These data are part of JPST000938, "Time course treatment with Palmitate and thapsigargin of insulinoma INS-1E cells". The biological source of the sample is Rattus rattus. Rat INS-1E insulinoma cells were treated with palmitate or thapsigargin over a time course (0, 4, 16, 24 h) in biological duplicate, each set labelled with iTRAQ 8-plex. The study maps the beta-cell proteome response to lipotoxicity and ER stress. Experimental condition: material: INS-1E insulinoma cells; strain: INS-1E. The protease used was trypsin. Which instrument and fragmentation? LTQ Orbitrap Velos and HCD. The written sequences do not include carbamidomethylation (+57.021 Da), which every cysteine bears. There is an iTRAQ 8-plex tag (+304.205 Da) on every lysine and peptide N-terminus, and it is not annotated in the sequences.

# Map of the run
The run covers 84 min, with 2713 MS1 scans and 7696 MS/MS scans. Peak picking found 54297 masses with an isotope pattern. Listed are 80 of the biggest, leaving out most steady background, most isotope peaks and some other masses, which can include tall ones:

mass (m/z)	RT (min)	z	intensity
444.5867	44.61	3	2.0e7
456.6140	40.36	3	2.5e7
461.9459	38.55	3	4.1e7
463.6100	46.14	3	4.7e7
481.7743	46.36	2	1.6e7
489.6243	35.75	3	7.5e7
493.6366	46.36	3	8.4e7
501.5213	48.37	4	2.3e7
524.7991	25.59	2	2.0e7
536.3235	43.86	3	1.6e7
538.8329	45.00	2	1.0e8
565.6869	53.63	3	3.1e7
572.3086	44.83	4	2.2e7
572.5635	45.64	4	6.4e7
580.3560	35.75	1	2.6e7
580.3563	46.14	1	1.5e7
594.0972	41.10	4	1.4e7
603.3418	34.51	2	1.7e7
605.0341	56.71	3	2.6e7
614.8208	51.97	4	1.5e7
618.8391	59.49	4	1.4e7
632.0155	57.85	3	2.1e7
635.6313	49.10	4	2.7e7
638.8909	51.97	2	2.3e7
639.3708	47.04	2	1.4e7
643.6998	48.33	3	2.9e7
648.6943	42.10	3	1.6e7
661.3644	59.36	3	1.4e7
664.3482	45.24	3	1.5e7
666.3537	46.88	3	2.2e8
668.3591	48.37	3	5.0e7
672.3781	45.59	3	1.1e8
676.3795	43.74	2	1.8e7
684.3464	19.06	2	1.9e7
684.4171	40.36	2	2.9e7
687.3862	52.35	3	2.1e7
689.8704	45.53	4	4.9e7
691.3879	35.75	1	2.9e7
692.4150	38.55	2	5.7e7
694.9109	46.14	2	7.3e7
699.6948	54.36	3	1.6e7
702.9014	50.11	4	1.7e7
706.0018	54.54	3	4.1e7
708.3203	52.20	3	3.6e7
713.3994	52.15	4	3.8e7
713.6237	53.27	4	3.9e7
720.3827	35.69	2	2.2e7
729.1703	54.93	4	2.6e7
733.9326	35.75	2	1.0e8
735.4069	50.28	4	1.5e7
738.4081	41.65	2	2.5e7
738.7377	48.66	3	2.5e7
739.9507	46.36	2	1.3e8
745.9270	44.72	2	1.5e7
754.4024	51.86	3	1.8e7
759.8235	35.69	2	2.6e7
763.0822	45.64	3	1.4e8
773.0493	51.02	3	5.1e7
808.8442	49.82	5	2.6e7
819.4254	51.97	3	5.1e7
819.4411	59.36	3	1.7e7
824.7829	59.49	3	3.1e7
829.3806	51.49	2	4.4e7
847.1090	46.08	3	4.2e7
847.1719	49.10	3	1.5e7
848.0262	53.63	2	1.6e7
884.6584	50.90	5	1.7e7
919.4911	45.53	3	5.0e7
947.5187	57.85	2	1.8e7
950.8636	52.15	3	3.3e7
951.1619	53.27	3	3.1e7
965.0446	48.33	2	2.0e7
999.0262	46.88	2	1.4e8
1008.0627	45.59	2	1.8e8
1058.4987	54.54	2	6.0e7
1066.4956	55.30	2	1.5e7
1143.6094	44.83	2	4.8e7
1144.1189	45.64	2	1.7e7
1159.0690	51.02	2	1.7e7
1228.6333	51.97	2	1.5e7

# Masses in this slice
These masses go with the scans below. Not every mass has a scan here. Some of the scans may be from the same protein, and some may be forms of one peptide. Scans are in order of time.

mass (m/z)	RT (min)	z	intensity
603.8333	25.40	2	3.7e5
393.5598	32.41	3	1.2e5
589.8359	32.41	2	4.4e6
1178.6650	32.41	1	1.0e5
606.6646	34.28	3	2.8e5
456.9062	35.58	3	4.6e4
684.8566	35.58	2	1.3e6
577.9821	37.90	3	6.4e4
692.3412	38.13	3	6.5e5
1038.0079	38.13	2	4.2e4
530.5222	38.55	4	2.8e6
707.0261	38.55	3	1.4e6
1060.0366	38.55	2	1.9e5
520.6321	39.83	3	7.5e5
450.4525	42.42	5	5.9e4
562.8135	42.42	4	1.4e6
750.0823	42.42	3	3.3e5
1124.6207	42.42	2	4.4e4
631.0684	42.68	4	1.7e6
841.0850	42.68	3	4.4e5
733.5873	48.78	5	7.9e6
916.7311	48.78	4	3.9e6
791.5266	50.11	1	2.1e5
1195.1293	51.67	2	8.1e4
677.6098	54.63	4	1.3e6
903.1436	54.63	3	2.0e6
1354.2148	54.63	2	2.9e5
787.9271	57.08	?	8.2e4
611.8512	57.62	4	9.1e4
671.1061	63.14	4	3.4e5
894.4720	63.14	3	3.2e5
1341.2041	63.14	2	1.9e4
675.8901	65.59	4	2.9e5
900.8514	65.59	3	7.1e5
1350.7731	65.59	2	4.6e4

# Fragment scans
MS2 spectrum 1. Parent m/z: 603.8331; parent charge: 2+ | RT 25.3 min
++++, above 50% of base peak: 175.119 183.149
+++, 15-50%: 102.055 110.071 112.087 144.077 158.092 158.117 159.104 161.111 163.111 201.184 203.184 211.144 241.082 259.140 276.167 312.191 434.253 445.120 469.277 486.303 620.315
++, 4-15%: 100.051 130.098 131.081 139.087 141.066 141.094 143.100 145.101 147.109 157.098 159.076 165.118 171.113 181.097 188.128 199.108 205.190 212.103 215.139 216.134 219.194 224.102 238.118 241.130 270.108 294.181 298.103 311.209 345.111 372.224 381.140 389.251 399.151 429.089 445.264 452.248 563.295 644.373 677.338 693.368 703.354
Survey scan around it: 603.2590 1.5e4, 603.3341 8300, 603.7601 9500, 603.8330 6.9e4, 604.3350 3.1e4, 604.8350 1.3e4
ID: EEGTPLTR
P(correct): 99%
Explained peaks:
175.119  y1+
276.167  y2+
389.251  y3+
486.303  y4+
294.181  y5++
644.373  y6+
434.253  b1+
563.295  b2+
620.315  b3+
158.092  y1-NH3+
259.140  y2-NH3+
372.224  y3-NH3+
469.277  y4-NH3+
703.354  b4-H2O+
312.191  internal TPL
102.055  immonium E
112.087  immonium R-NH3

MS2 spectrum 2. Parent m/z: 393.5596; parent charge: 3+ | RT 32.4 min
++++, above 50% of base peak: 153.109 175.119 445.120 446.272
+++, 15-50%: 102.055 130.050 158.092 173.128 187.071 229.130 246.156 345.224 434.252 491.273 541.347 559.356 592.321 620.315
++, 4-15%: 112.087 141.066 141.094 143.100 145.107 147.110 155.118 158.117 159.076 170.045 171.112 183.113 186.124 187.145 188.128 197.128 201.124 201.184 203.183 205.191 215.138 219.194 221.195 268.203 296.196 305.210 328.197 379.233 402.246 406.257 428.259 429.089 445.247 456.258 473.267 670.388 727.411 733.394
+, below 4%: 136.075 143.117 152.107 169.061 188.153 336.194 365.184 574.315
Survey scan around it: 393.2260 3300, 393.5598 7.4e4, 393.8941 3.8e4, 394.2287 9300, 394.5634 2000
ID: EGELTVAR
P(correct): 99%
Explained peaks:
175.119  y1+
246.156  y2+
345.224  y3+
446.272  y4+
559.356  y5+
434.252  b1+
491.273  b2+
620.315  b3+
158.092  y1-NH3+
229.130  y2-NH3+
328.197  y3-NH3+
428.259  y4-H2O+
541.347  y5-H2O+
670.388  y6-H2O+
727.411  y7-H2O+
473.267  b2-H2O+
406.257  a1+
592.321  a3+
143.117  internal VA-CO
159.076  internal GE-CO
169.061  internal GE-H2O
171.112  internal VA
173.128  internal TV-CO
183.113  internal TV-H2O
187.071  internal GE
187.145  internal LT-CO
197.128  internal LT-H2O
201.124  internal TV
215.138  internal LT
102.055  immonium E
112.087  immonium R-NH3
305.210  whole tag

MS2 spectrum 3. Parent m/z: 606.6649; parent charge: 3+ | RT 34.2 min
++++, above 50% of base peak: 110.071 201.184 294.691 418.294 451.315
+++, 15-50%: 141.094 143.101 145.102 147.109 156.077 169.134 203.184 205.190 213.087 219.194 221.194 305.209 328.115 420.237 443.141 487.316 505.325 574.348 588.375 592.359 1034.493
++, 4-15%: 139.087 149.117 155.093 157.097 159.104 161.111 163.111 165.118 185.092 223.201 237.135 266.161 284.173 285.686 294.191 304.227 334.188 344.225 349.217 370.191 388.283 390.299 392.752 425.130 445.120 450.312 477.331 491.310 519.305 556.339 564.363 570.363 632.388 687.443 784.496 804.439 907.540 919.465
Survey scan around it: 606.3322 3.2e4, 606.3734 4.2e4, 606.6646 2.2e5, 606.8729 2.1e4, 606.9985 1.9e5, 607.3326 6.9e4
ID: LSSPDDDPVHK
P(correct): 99%
Explained peaks:
451.315  y1+
588.375  y2+
294.691  y2++
687.443  y3+
344.225  y3++
784.496  y4+
392.752  y4++
418.294  b1+
505.325  b2+
592.359  b3+
804.439  b5+
919.465  b6+
1034.493  b7+
570.363  y2-H2O+
487.316  b2-H2O+
574.348  b3-H2O+
390.299  a1+
477.331  a2+
564.363  a3+
157.097  internal SP-CO
185.092  internal SP
213.087  internal PD
237.135  internal VH
328.115  internal PDD
334.188  internal PVH
443.141  internal PDDD
110.071  immonium H
305.209  whole tag

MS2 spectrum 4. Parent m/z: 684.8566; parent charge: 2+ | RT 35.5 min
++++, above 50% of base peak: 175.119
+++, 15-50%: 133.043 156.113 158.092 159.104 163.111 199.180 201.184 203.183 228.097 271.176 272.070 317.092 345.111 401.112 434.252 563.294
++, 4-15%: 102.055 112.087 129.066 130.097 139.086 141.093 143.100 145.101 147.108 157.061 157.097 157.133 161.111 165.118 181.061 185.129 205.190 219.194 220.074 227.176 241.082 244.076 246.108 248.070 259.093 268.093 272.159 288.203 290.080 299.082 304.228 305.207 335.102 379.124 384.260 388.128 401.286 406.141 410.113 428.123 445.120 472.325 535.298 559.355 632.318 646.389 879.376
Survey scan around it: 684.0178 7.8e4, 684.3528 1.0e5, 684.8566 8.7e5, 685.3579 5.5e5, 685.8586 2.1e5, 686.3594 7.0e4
ID: EECSSALLR
P(correct): 99%
Explained peaks:
175.119  y1+
288.203  y2+
401.286  y3+
472.325  y4+
559.355  y5+
646.389  y6+
434.252  b1+
563.294  b2+
158.092  y1-NH3+
271.176  y2-NH3+
384.260  y3-NH3+
879.376  b5-H2O+
535.298  a2+
228.097  internal SSA-H2O
246.108  internal SSA
272.159  internal SAL
317.092  internal CSS-H2O
335.102  internal CSS
406.141  internal CSSA
102.055  immonium E
112.087  immonium R-NH3
133.043  immonium C(cam)
305.207  whole tag

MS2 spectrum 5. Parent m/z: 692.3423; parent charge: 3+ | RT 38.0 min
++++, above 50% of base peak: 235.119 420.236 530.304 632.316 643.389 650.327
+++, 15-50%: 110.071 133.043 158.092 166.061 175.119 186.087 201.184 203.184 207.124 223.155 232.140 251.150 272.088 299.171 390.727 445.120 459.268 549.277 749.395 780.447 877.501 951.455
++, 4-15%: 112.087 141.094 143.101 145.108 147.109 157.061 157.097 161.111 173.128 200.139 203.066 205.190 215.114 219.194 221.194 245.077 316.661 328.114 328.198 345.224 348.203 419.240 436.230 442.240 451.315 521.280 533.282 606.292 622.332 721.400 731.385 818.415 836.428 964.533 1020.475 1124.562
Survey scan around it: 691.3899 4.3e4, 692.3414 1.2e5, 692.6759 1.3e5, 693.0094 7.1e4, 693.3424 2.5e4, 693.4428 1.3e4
ID: DETVSDCSPHIANIGR
P(correct): 99%
Explained peaks:
175.119  y1+
232.140  y2+
345.224  y3+
459.268  y4+
530.304  y5+
643.389  y6+
780.447  y7+
390.727  y7++
877.501  y8+
964.533  y9+
1124.562  y10+
420.236  b1+
549.277  b2+
650.327  b3+
749.395  b4+
836.428  b5+
951.455  b6+
158.092  y1-NH3+
215.114  y2-NH3+
328.198  y3-NH3+
442.240  y4-NH3+
632.316  b3-H2O+
731.385  b4-H2O+
818.415  b5-H2O+
622.332  a3+
721.400  a4+
186.087  internal AN
203.066  internal SD
207.124  internal PH-CO
223.155  internal HI-CO
235.119  internal PH
251.150  internal HI
299.171  internal IAN
348.203  internal PHI
419.240  internal PHIA
436.230  internal HIAN
533.282  internal PHIAN
110.071  immonium H
112.087  immonium R-NH3
133.043  immonium C(cam)

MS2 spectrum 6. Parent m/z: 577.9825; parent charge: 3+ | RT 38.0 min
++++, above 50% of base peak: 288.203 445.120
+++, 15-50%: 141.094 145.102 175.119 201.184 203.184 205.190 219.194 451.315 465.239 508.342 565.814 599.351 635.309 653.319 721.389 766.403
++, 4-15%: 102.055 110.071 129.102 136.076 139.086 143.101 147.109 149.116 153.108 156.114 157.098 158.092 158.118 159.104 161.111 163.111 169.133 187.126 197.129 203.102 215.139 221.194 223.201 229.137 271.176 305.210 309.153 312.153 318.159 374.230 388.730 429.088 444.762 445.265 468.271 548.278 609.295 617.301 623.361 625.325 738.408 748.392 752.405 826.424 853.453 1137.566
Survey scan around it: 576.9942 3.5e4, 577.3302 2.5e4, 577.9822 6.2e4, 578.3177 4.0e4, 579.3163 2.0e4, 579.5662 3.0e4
ID: no reliable match

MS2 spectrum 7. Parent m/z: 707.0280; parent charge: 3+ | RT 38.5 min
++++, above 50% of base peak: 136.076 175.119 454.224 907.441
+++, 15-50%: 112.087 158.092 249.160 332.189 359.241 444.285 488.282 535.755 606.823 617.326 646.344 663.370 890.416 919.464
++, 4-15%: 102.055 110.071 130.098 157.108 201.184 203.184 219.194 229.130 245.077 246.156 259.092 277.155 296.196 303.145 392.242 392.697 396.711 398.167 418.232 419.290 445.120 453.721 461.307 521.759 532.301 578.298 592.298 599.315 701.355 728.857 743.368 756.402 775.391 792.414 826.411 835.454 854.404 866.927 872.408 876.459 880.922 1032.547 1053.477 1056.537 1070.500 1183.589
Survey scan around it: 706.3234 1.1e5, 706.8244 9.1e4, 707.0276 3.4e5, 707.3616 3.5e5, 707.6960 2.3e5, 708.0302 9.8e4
ID: RSDEDYLYREELAR
P(correct): 99%
Explained peaks:
175.119  y1+
246.156  y2+
359.241  y3+
488.282  y4+
617.326  y5+
606.823  y9++
728.857  y11++
461.307  b1+
663.370  b3+
332.189  b3++
792.414  b4+
396.711  b4++
907.441  b5+
454.224  b5++
1070.500  b6+
535.755  b6++
1183.589  b7+
592.298  b7++
880.922  b11++
157.108  y1-H2O+
158.092  y1-NH3+
229.130  y2-NH3+
599.315  y5-H2O+
756.402  y6-NH3+
919.464  y7-NH3+
1032.547  y8-NH3+
646.344  b3-NH3+
775.391  b4-NH3+
890.416  b5-NH3+
1053.477  b6-NH3+
743.368  b9-NH3++
872.408  b11-NH3++
701.355  precursor-NH3+++
245.077  internal DE
249.160  internal YL-CO
259.092  internal EE
277.155  internal YL
102.055  immonium E
112.087  immonium R-NH3
136.076  immonium Y

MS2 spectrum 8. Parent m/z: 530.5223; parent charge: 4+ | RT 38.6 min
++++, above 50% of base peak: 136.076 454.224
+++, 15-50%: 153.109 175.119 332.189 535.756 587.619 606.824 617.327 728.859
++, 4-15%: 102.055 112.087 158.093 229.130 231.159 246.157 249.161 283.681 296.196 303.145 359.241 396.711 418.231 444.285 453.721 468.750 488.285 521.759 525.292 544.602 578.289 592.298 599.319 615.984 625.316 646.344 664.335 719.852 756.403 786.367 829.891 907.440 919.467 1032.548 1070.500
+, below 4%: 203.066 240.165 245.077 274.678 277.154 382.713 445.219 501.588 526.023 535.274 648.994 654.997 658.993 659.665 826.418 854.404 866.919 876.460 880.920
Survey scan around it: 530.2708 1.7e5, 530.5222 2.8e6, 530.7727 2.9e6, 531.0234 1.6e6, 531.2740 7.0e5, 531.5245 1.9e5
The same neutral mass as scan 7, in a different charge state and at about the same time. Recurring here: scan 7's b11++, y1+, y2+, y3+, y4+, y5+, y9++ and y11++.
ID: RSDEDYLYREELAR
P(correct): 99%
Explained peaks:
175.119  y1+
246.157  y2+
359.241  y3+
488.285  y4+
617.327  y5+
468.750  y7++
525.292  y8++
606.824  y9++
664.335  y10++
728.859  y11++
786.367  y12++
829.891  y13++
231.159  b1++
274.678  b2++
332.189  b3++
396.711  b4++
907.440  b5+
454.224  b5++
1070.500  b6+
535.756  b6++
592.298  b7++
501.588  b9+++
544.602  b10+++
880.920  b11++
587.619  b11+++
625.316  b12+++
648.994  b13+++
158.093  y1-NH3+
229.130  y2-NH3+
599.319  y5-H2O+
756.403  y6-NH3+
919.467  y7-NH3+
1032.548  y8-NH3+
719.852  y11-H2O++
646.344  b3-NH3+
445.219  b5-H2O++
526.023  precursor-H2O++++
203.066  internal SD
245.077  internal DE
249.161  internal YL-CO
277.154  internal YL
102.055  immonium E
112.087  immonium R-NH3
136.076  immonium Y

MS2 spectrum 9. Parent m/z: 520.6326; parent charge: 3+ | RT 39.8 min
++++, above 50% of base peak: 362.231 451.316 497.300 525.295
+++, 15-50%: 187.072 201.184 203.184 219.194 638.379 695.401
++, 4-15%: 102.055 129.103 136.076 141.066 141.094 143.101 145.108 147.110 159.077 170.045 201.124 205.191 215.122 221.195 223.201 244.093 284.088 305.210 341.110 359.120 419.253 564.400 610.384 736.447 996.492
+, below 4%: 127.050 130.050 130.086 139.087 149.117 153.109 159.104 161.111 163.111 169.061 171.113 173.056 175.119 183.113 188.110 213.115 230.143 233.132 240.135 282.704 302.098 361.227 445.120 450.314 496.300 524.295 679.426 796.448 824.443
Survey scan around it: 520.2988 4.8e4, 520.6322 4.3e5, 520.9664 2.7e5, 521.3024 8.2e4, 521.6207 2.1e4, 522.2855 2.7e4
ID: GYIGEGDIK
P(correct): 99%
Explained peaks:
451.316  y1+
564.400  y2+
282.704  y2++
679.426  y3+
736.447  y4+
362.231  b1+
525.295  b2+
638.379  b3+
695.401  b4+
824.443  b5+
996.492  b7+
497.300  a2+
610.384  a3+
796.448  a5+
159.077  internal GE-CO
169.061  internal GE-H2O
171.113  internal IG
173.056  internal GD
187.072  internal GE
244.093  internal GEG
284.088  internal EGD-H2O
302.098  internal EGD
359.120  internal GEGD
102.055  immonium E
136.076  immonium Y
305.210  whole tag

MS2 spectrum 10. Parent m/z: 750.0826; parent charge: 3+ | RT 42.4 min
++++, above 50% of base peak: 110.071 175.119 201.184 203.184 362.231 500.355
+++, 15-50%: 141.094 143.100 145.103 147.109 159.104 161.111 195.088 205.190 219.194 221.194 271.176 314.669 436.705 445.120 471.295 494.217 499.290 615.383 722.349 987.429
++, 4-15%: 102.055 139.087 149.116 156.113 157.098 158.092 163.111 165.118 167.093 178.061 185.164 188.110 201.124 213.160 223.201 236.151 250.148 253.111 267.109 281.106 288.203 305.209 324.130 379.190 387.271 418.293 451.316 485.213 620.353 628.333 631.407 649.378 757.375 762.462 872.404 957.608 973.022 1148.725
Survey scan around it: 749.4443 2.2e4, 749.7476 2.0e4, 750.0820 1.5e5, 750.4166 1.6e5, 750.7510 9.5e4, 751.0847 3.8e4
ID: GHEEDDITKDIVLR
P(correct): 99%
Explained peaks:
175.119  y1+
288.203  y2+
387.271  y3+
500.355  y4+
615.383  y5+
1148.725  y7+
631.407  y8++
362.231  b1+
499.290  b2+
250.148  b2++
628.333  b3+
314.669  b3++
757.375  b4+
379.190  b4++
872.404  b5+
436.705  b5++
987.429  b6+
494.217  b6++
158.092  y1-NH3+
271.176  y2-NH3+
485.213  b6-H2O++
471.295  a2+
185.164  internal IV-CO
213.160  internal IV
267.109  internal HE
649.378  internal TKD
762.462  internal DITK
102.055  immonium E
110.071  immonium H
305.209  whole tag

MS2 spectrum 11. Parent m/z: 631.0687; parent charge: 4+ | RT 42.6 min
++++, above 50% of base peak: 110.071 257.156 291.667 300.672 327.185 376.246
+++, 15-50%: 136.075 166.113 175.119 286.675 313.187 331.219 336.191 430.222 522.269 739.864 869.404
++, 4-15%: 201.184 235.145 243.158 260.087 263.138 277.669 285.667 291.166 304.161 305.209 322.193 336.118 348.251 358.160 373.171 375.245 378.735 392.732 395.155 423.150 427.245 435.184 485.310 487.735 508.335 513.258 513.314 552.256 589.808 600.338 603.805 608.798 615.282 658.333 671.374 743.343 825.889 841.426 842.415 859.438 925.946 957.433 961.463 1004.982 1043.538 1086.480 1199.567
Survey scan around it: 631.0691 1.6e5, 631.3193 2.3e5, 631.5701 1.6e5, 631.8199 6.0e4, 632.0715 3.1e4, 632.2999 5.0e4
ID: AHSALSGDYVIEDVQGEDRR
P(correct): 99%
Explained peaks:
175.119  y1+
331.219  y2+
166.113  y2++
859.438  y7+
430.222  y7++
487.735  y8++
552.256  y9++
608.798  y10++
658.333  y11++
739.864  y12++
825.889  y14++
869.404  y15++
925.946  y16++
961.463  y17++
1004.982  y18++
376.246  b1+
257.156  b2++
600.338  b3+
300.672  b3++
671.374  b4+
336.191  b4++
392.732  b5++
1043.538  b8+
522.269  b8++
603.805  b9++
615.282  y5-NH3+
743.343  y6-NH3+
841.426  y7-H2O+
842.415  y7-NH3+
957.433  y8-NH3+
1086.480  y9-NH3+
1199.567  y10-NH3+
291.667  b3-H2O++
327.185  b4-H2O++
427.245  b6-H2O++
348.251  a1+
485.310  a2+
235.145  internal YV-CO
260.087  internal SGD
263.138  internal YV
336.118  internal GDY
358.160  internal IED
373.171  internal LSGD
423.150  internal SGDY
435.184  internal GDYV
110.071  immonium H
136.075  immonium Y
305.209  whole tag

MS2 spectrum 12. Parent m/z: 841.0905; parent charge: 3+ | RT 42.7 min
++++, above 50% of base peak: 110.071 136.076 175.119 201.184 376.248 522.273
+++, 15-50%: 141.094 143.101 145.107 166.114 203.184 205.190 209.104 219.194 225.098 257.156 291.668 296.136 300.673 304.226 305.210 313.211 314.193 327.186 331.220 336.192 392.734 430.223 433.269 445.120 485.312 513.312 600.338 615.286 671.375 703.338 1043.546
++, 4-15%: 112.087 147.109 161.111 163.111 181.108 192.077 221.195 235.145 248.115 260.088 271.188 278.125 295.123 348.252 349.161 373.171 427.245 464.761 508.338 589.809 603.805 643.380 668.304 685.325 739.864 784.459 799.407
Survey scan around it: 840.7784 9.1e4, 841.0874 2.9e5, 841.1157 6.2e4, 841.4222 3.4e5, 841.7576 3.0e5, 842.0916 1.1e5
The same neutral mass as scan 11, at another charge and at about the same time. Recurring here: scan 11's b8+, b8++, b9++, y1+, y2+, y2++, y7++ and y12++.
ID: AHSALSGDYVIEDVQGEDRR
P(correct): 99%
Explained peaks:
175.119  y1+
331.220  y2+
166.114  y2++
430.223  y7++
739.864  y12++
376.248  b1+
513.312  b2+
257.156  b2++
600.338  b3+
300.673  b3++
671.375  b4+
336.192  b4++
784.459  b5+
392.734  b5++
464.761  b7++
1043.546  b8+
522.273  b8++
603.805  b9++
313.211  y2-H2O+
314.193  y2-NH3+
615.286  y5-NH3+
291.668  b3-H2O++
327.186  b4-H2O++
427.245  b6-H2O++
348.252  a1+
485.312  a2+
643.380  a4+
225.098  internal HS
260.088  internal SGD
278.125  internal HSA-H2O
296.136  internal HSA
373.171  internal LSGD
110.071  immonium H
112.087  immonium R-NH3
136.076  immonium Y
305.210  whole tag

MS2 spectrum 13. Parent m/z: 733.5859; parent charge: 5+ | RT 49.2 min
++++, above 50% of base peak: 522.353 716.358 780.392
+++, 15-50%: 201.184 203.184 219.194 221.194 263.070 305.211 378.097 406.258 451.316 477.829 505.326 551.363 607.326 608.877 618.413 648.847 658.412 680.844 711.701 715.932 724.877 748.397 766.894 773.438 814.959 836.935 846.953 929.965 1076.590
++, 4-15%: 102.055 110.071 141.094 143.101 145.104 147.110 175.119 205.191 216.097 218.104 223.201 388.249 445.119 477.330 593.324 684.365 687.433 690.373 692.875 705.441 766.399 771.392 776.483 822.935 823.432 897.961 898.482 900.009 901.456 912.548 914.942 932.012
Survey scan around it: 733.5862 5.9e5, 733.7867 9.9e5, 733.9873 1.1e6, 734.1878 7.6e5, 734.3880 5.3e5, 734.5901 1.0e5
ID: TVLSANADHM[Oxidation]AQIEGLM[Oxidation]DDVDFKAK
P(correct): 99%
Explained peaks:
451.316  y1+
522.353  y2+
477.829  y3++
551.363  y4++
608.877  y5++
658.412  y6++
715.932  y7++
773.438  y8++
846.953  y9++
932.012  y11++
406.258  b1+
505.326  b2+
618.413  b3+
705.441  b4+
776.483  b5+
1076.590  b8+
607.326  b9++
680.844  b10++
716.358  b11++
780.392  b12++
836.935  b13++
901.456  b14++
929.965  b15++
814.959  y9-CH4SO++
900.009  y11-CH4SO++
687.433  b4-H2O+
771.392  b12-H2O++
477.330  a2+
263.070  internal M[Oxidation]D
378.097  internal M[Oxidation]DD
102.055  immonium E
110.071  immonium H
305.211  whole tag

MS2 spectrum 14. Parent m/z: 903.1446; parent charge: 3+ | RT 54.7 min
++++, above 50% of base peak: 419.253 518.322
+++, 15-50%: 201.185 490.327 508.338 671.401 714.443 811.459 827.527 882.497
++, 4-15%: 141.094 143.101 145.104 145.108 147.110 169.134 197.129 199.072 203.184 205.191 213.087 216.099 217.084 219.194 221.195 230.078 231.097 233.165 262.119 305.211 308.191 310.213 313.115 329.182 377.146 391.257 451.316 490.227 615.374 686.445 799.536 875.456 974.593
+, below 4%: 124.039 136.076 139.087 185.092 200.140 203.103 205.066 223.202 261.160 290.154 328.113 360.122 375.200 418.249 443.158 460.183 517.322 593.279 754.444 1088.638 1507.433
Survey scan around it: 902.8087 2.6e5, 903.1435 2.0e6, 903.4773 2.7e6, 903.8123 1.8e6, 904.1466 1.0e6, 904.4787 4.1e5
ID: NVPVLFNDTETNLAGM[Oxidation]YGK
P(correct): 99%
Explained peaks:
451.316  y1+
508.338  y2+
671.401  y3+
875.456  y5+
419.253  b1+
518.322  b2+
615.374  b3+
714.443  b4+
827.527  b5+
974.593  b6+
1088.638  b7+
754.444  y4-CH4SO+
811.459  y5-CH4SO+
882.497  y6-CH4SO+
391.257  a1+
490.327  a2+
686.445  a4+
799.536  a5+
169.134  internal VP-CO
197.129  internal VP
199.072  internal DT-H2O
203.103  internal TE-CO
205.066  internal GM[Oxidation]
213.087  internal TE-H2O
216.099  internal TN
217.084  internal DT
230.078  internal ND
231.097  internal TE
233.165  internal LF-CO
261.160  internal LF
262.119  internal FN
310.213  internal PVL
329.182  internal TNL
375.200  internal LFN
377.146  internal FND
490.227  internal LFND
136.076  immonium Y
305.211  whole tag

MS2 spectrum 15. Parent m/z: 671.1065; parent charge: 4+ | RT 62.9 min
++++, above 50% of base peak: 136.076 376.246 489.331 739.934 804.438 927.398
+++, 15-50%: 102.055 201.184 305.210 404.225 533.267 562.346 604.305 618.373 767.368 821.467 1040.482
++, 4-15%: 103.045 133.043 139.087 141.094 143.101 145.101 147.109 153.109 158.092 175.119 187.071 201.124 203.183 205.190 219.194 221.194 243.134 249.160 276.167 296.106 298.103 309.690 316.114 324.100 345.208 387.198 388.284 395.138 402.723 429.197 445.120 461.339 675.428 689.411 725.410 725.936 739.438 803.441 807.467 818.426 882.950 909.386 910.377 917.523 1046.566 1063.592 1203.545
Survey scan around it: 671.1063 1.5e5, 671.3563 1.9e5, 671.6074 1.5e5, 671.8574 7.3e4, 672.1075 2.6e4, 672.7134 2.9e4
ID: AIEADIEKYICYAEQTR
P(correct): 99%
Explained peaks:
175.119  y1+
276.167  y2+
404.225  y3+
533.267  y4+
604.305  y5+
767.368  y6+
927.398  y7+
1040.482  y8+
1203.545  y9+
818.426  y10++
882.950  y11++
376.246  b1+
489.331  b2+
618.373  b3+
689.411  b4+
804.438  b5+
917.523  b6+
1046.566  b7+
739.934  b8++
821.467  b9++
158.092  y1-NH3+
387.198  y3-NH3+
909.386  y7-H2O+
910.377  y7-NH3+
461.339  a2+
187.071  internal AD
243.134  internal IE
296.106  internal CY-CO
298.103  internal EAD-H2O
316.114  internal EAD
324.100  internal CY
395.138  internal CYA
429.197  internal IEAD
562.346  internal EK
675.428  internal IEK
725.410  internal EKY
102.055  immonium E
133.043  immonium C(cam)
136.076  immonium Y
305.210  whole tag

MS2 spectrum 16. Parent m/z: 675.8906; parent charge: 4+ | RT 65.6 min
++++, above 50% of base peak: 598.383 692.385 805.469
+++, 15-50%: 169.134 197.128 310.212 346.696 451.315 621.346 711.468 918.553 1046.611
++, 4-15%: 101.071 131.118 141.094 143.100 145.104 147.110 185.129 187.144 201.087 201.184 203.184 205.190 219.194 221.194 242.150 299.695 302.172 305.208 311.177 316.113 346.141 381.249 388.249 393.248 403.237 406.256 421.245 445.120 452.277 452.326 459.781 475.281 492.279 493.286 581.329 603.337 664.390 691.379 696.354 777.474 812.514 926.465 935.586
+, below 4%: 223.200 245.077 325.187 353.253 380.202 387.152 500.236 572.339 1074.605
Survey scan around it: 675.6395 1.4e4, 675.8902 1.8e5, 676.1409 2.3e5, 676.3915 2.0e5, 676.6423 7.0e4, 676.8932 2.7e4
ID: TSQAILQPVLAAEDFTIFK
P(correct): 99%
Explained peaks:
451.315  y1+
598.383  y2+
299.695  y2++
711.468  y3+
812.514  y4+
1074.605  y6+
406.256  b1+
493.286  b2+
621.346  b3+
692.385  b4+
805.469  b5+
918.553  b6+
1046.611  b7+
475.281  b2-H2O+
603.337  b3-H2O+
664.390  a4+
777.474  a5+
169.134  internal PV-CO
185.129  internal AI
197.128  internal PV
201.087  internal AE
242.150  internal LQ
245.077  internal ED
310.212  internal PVL
316.113  internal AED
325.187  internal QPV
381.249  internal PVLA
387.152  internal AAED
452.277  internal ILQP
581.329  internal PVLAAE
101.071  immonium Q
305.208  whole tag
452.326  y1+ iso1

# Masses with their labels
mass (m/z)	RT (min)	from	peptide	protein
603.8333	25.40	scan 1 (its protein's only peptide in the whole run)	EEGTPLTR	Noc2l (rests on one peptide)
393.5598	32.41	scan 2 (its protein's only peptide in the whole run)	EGELTVAR	Lmnb2 (rests on one peptide)
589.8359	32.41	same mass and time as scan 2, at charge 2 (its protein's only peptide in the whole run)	EGELTVAR	Lmnb2 (rests on one peptide)
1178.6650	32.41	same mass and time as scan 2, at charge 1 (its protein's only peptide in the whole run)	EGELTVAR	Lmnb2 (rests on one peptide)
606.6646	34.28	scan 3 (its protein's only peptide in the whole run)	LSSPDDDPVHK	a variant or close relative of Dpp9 (rests on one peptide)
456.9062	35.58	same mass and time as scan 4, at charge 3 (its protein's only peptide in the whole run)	EECSSALLR	Trappc10 (rests on one peptide)
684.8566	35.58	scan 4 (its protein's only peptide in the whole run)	EECSSALLR	Trappc10 (rests on one peptide)
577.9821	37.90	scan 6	unassigned	-
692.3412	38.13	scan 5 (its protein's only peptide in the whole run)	DETVSDCSPHIANIGR	Capzb (rests on one peptide)
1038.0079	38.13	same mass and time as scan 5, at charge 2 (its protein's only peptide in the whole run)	DETVSDCSPHIANIGR	Capzb (rests on one peptide)
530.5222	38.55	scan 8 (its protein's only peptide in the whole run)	RSDEDYLYREELAR	Por (rests on one peptide)
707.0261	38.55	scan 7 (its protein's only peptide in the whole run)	RSDEDYLYREELAR	Por (rests on one peptide)
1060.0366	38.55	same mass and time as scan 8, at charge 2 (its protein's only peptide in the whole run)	RSDEDYLYREELAR	Por (rests on one peptide)
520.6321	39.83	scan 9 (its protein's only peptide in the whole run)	GYIGEGDIK	Acot8 (rests on one peptide)
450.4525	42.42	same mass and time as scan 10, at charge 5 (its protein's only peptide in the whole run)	GHEEDDITKDIVLR	Wfs1 (rests on one peptide)
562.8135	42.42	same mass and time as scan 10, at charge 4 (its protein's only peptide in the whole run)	GHEEDDITKDIVLR	Wfs1 (rests on one peptide)
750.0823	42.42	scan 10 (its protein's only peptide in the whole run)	GHEEDDITKDIVLR	Wfs1 (rests on one peptide)
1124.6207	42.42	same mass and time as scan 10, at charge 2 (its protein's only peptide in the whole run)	GHEEDDITKDIVLR	Wfs1 (rests on one peptide)
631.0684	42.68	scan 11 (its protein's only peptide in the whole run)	AHSALSGDYVIEDVQGEDRR	Mettl13 (rests on one peptide)
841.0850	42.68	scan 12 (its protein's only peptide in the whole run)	AHSALSGDYVIEDVQGEDRR	Mettl13 (rests on one peptide)
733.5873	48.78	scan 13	TVLSANADHM[Oxidation]AQIEGLM[Oxidation]DDVDFKAK	Hyou1
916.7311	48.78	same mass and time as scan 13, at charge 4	TVLSANADHM[Oxidation]AQIEGLM[Oxidation]DDVDFKAK	Hyou1
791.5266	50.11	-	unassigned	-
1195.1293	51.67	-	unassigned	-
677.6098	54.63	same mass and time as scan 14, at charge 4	NVPVLFNDTETNLAGM[Oxidation]YGK	Golga5
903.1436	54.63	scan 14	NVPVLFNDTETNLAGM[Oxidation]YGK	Golga5
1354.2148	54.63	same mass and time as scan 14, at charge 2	NVPVLFNDTETNLAGM[Oxidation]YGK	Golga5
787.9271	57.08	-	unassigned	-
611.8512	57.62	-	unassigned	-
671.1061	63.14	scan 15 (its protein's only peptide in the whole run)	AIEADIEKYICYAEQTR	Nt5dc3 (rests on one peptide)
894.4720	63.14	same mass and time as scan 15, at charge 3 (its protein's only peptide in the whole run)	AIEADIEKYICYAEQTR	Nt5dc3 (rests on one peptide)
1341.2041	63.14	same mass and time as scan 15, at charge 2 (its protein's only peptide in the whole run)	AIEADIEKYICYAEQTR	Nt5dc3 (rests on one peptide)
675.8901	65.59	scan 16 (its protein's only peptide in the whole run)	TSQAILQPVLAAEDFTIFK	Cfap36 (rests on one peptide)
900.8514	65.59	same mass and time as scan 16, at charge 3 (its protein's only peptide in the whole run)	TSQAILQPVLAAEDFTIFK	Cfap36 (rests on one peptide)
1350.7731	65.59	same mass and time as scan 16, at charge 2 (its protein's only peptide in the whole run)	TSQAILQPVLAAEDFTIFK	Cfap36 (rests on one peptide)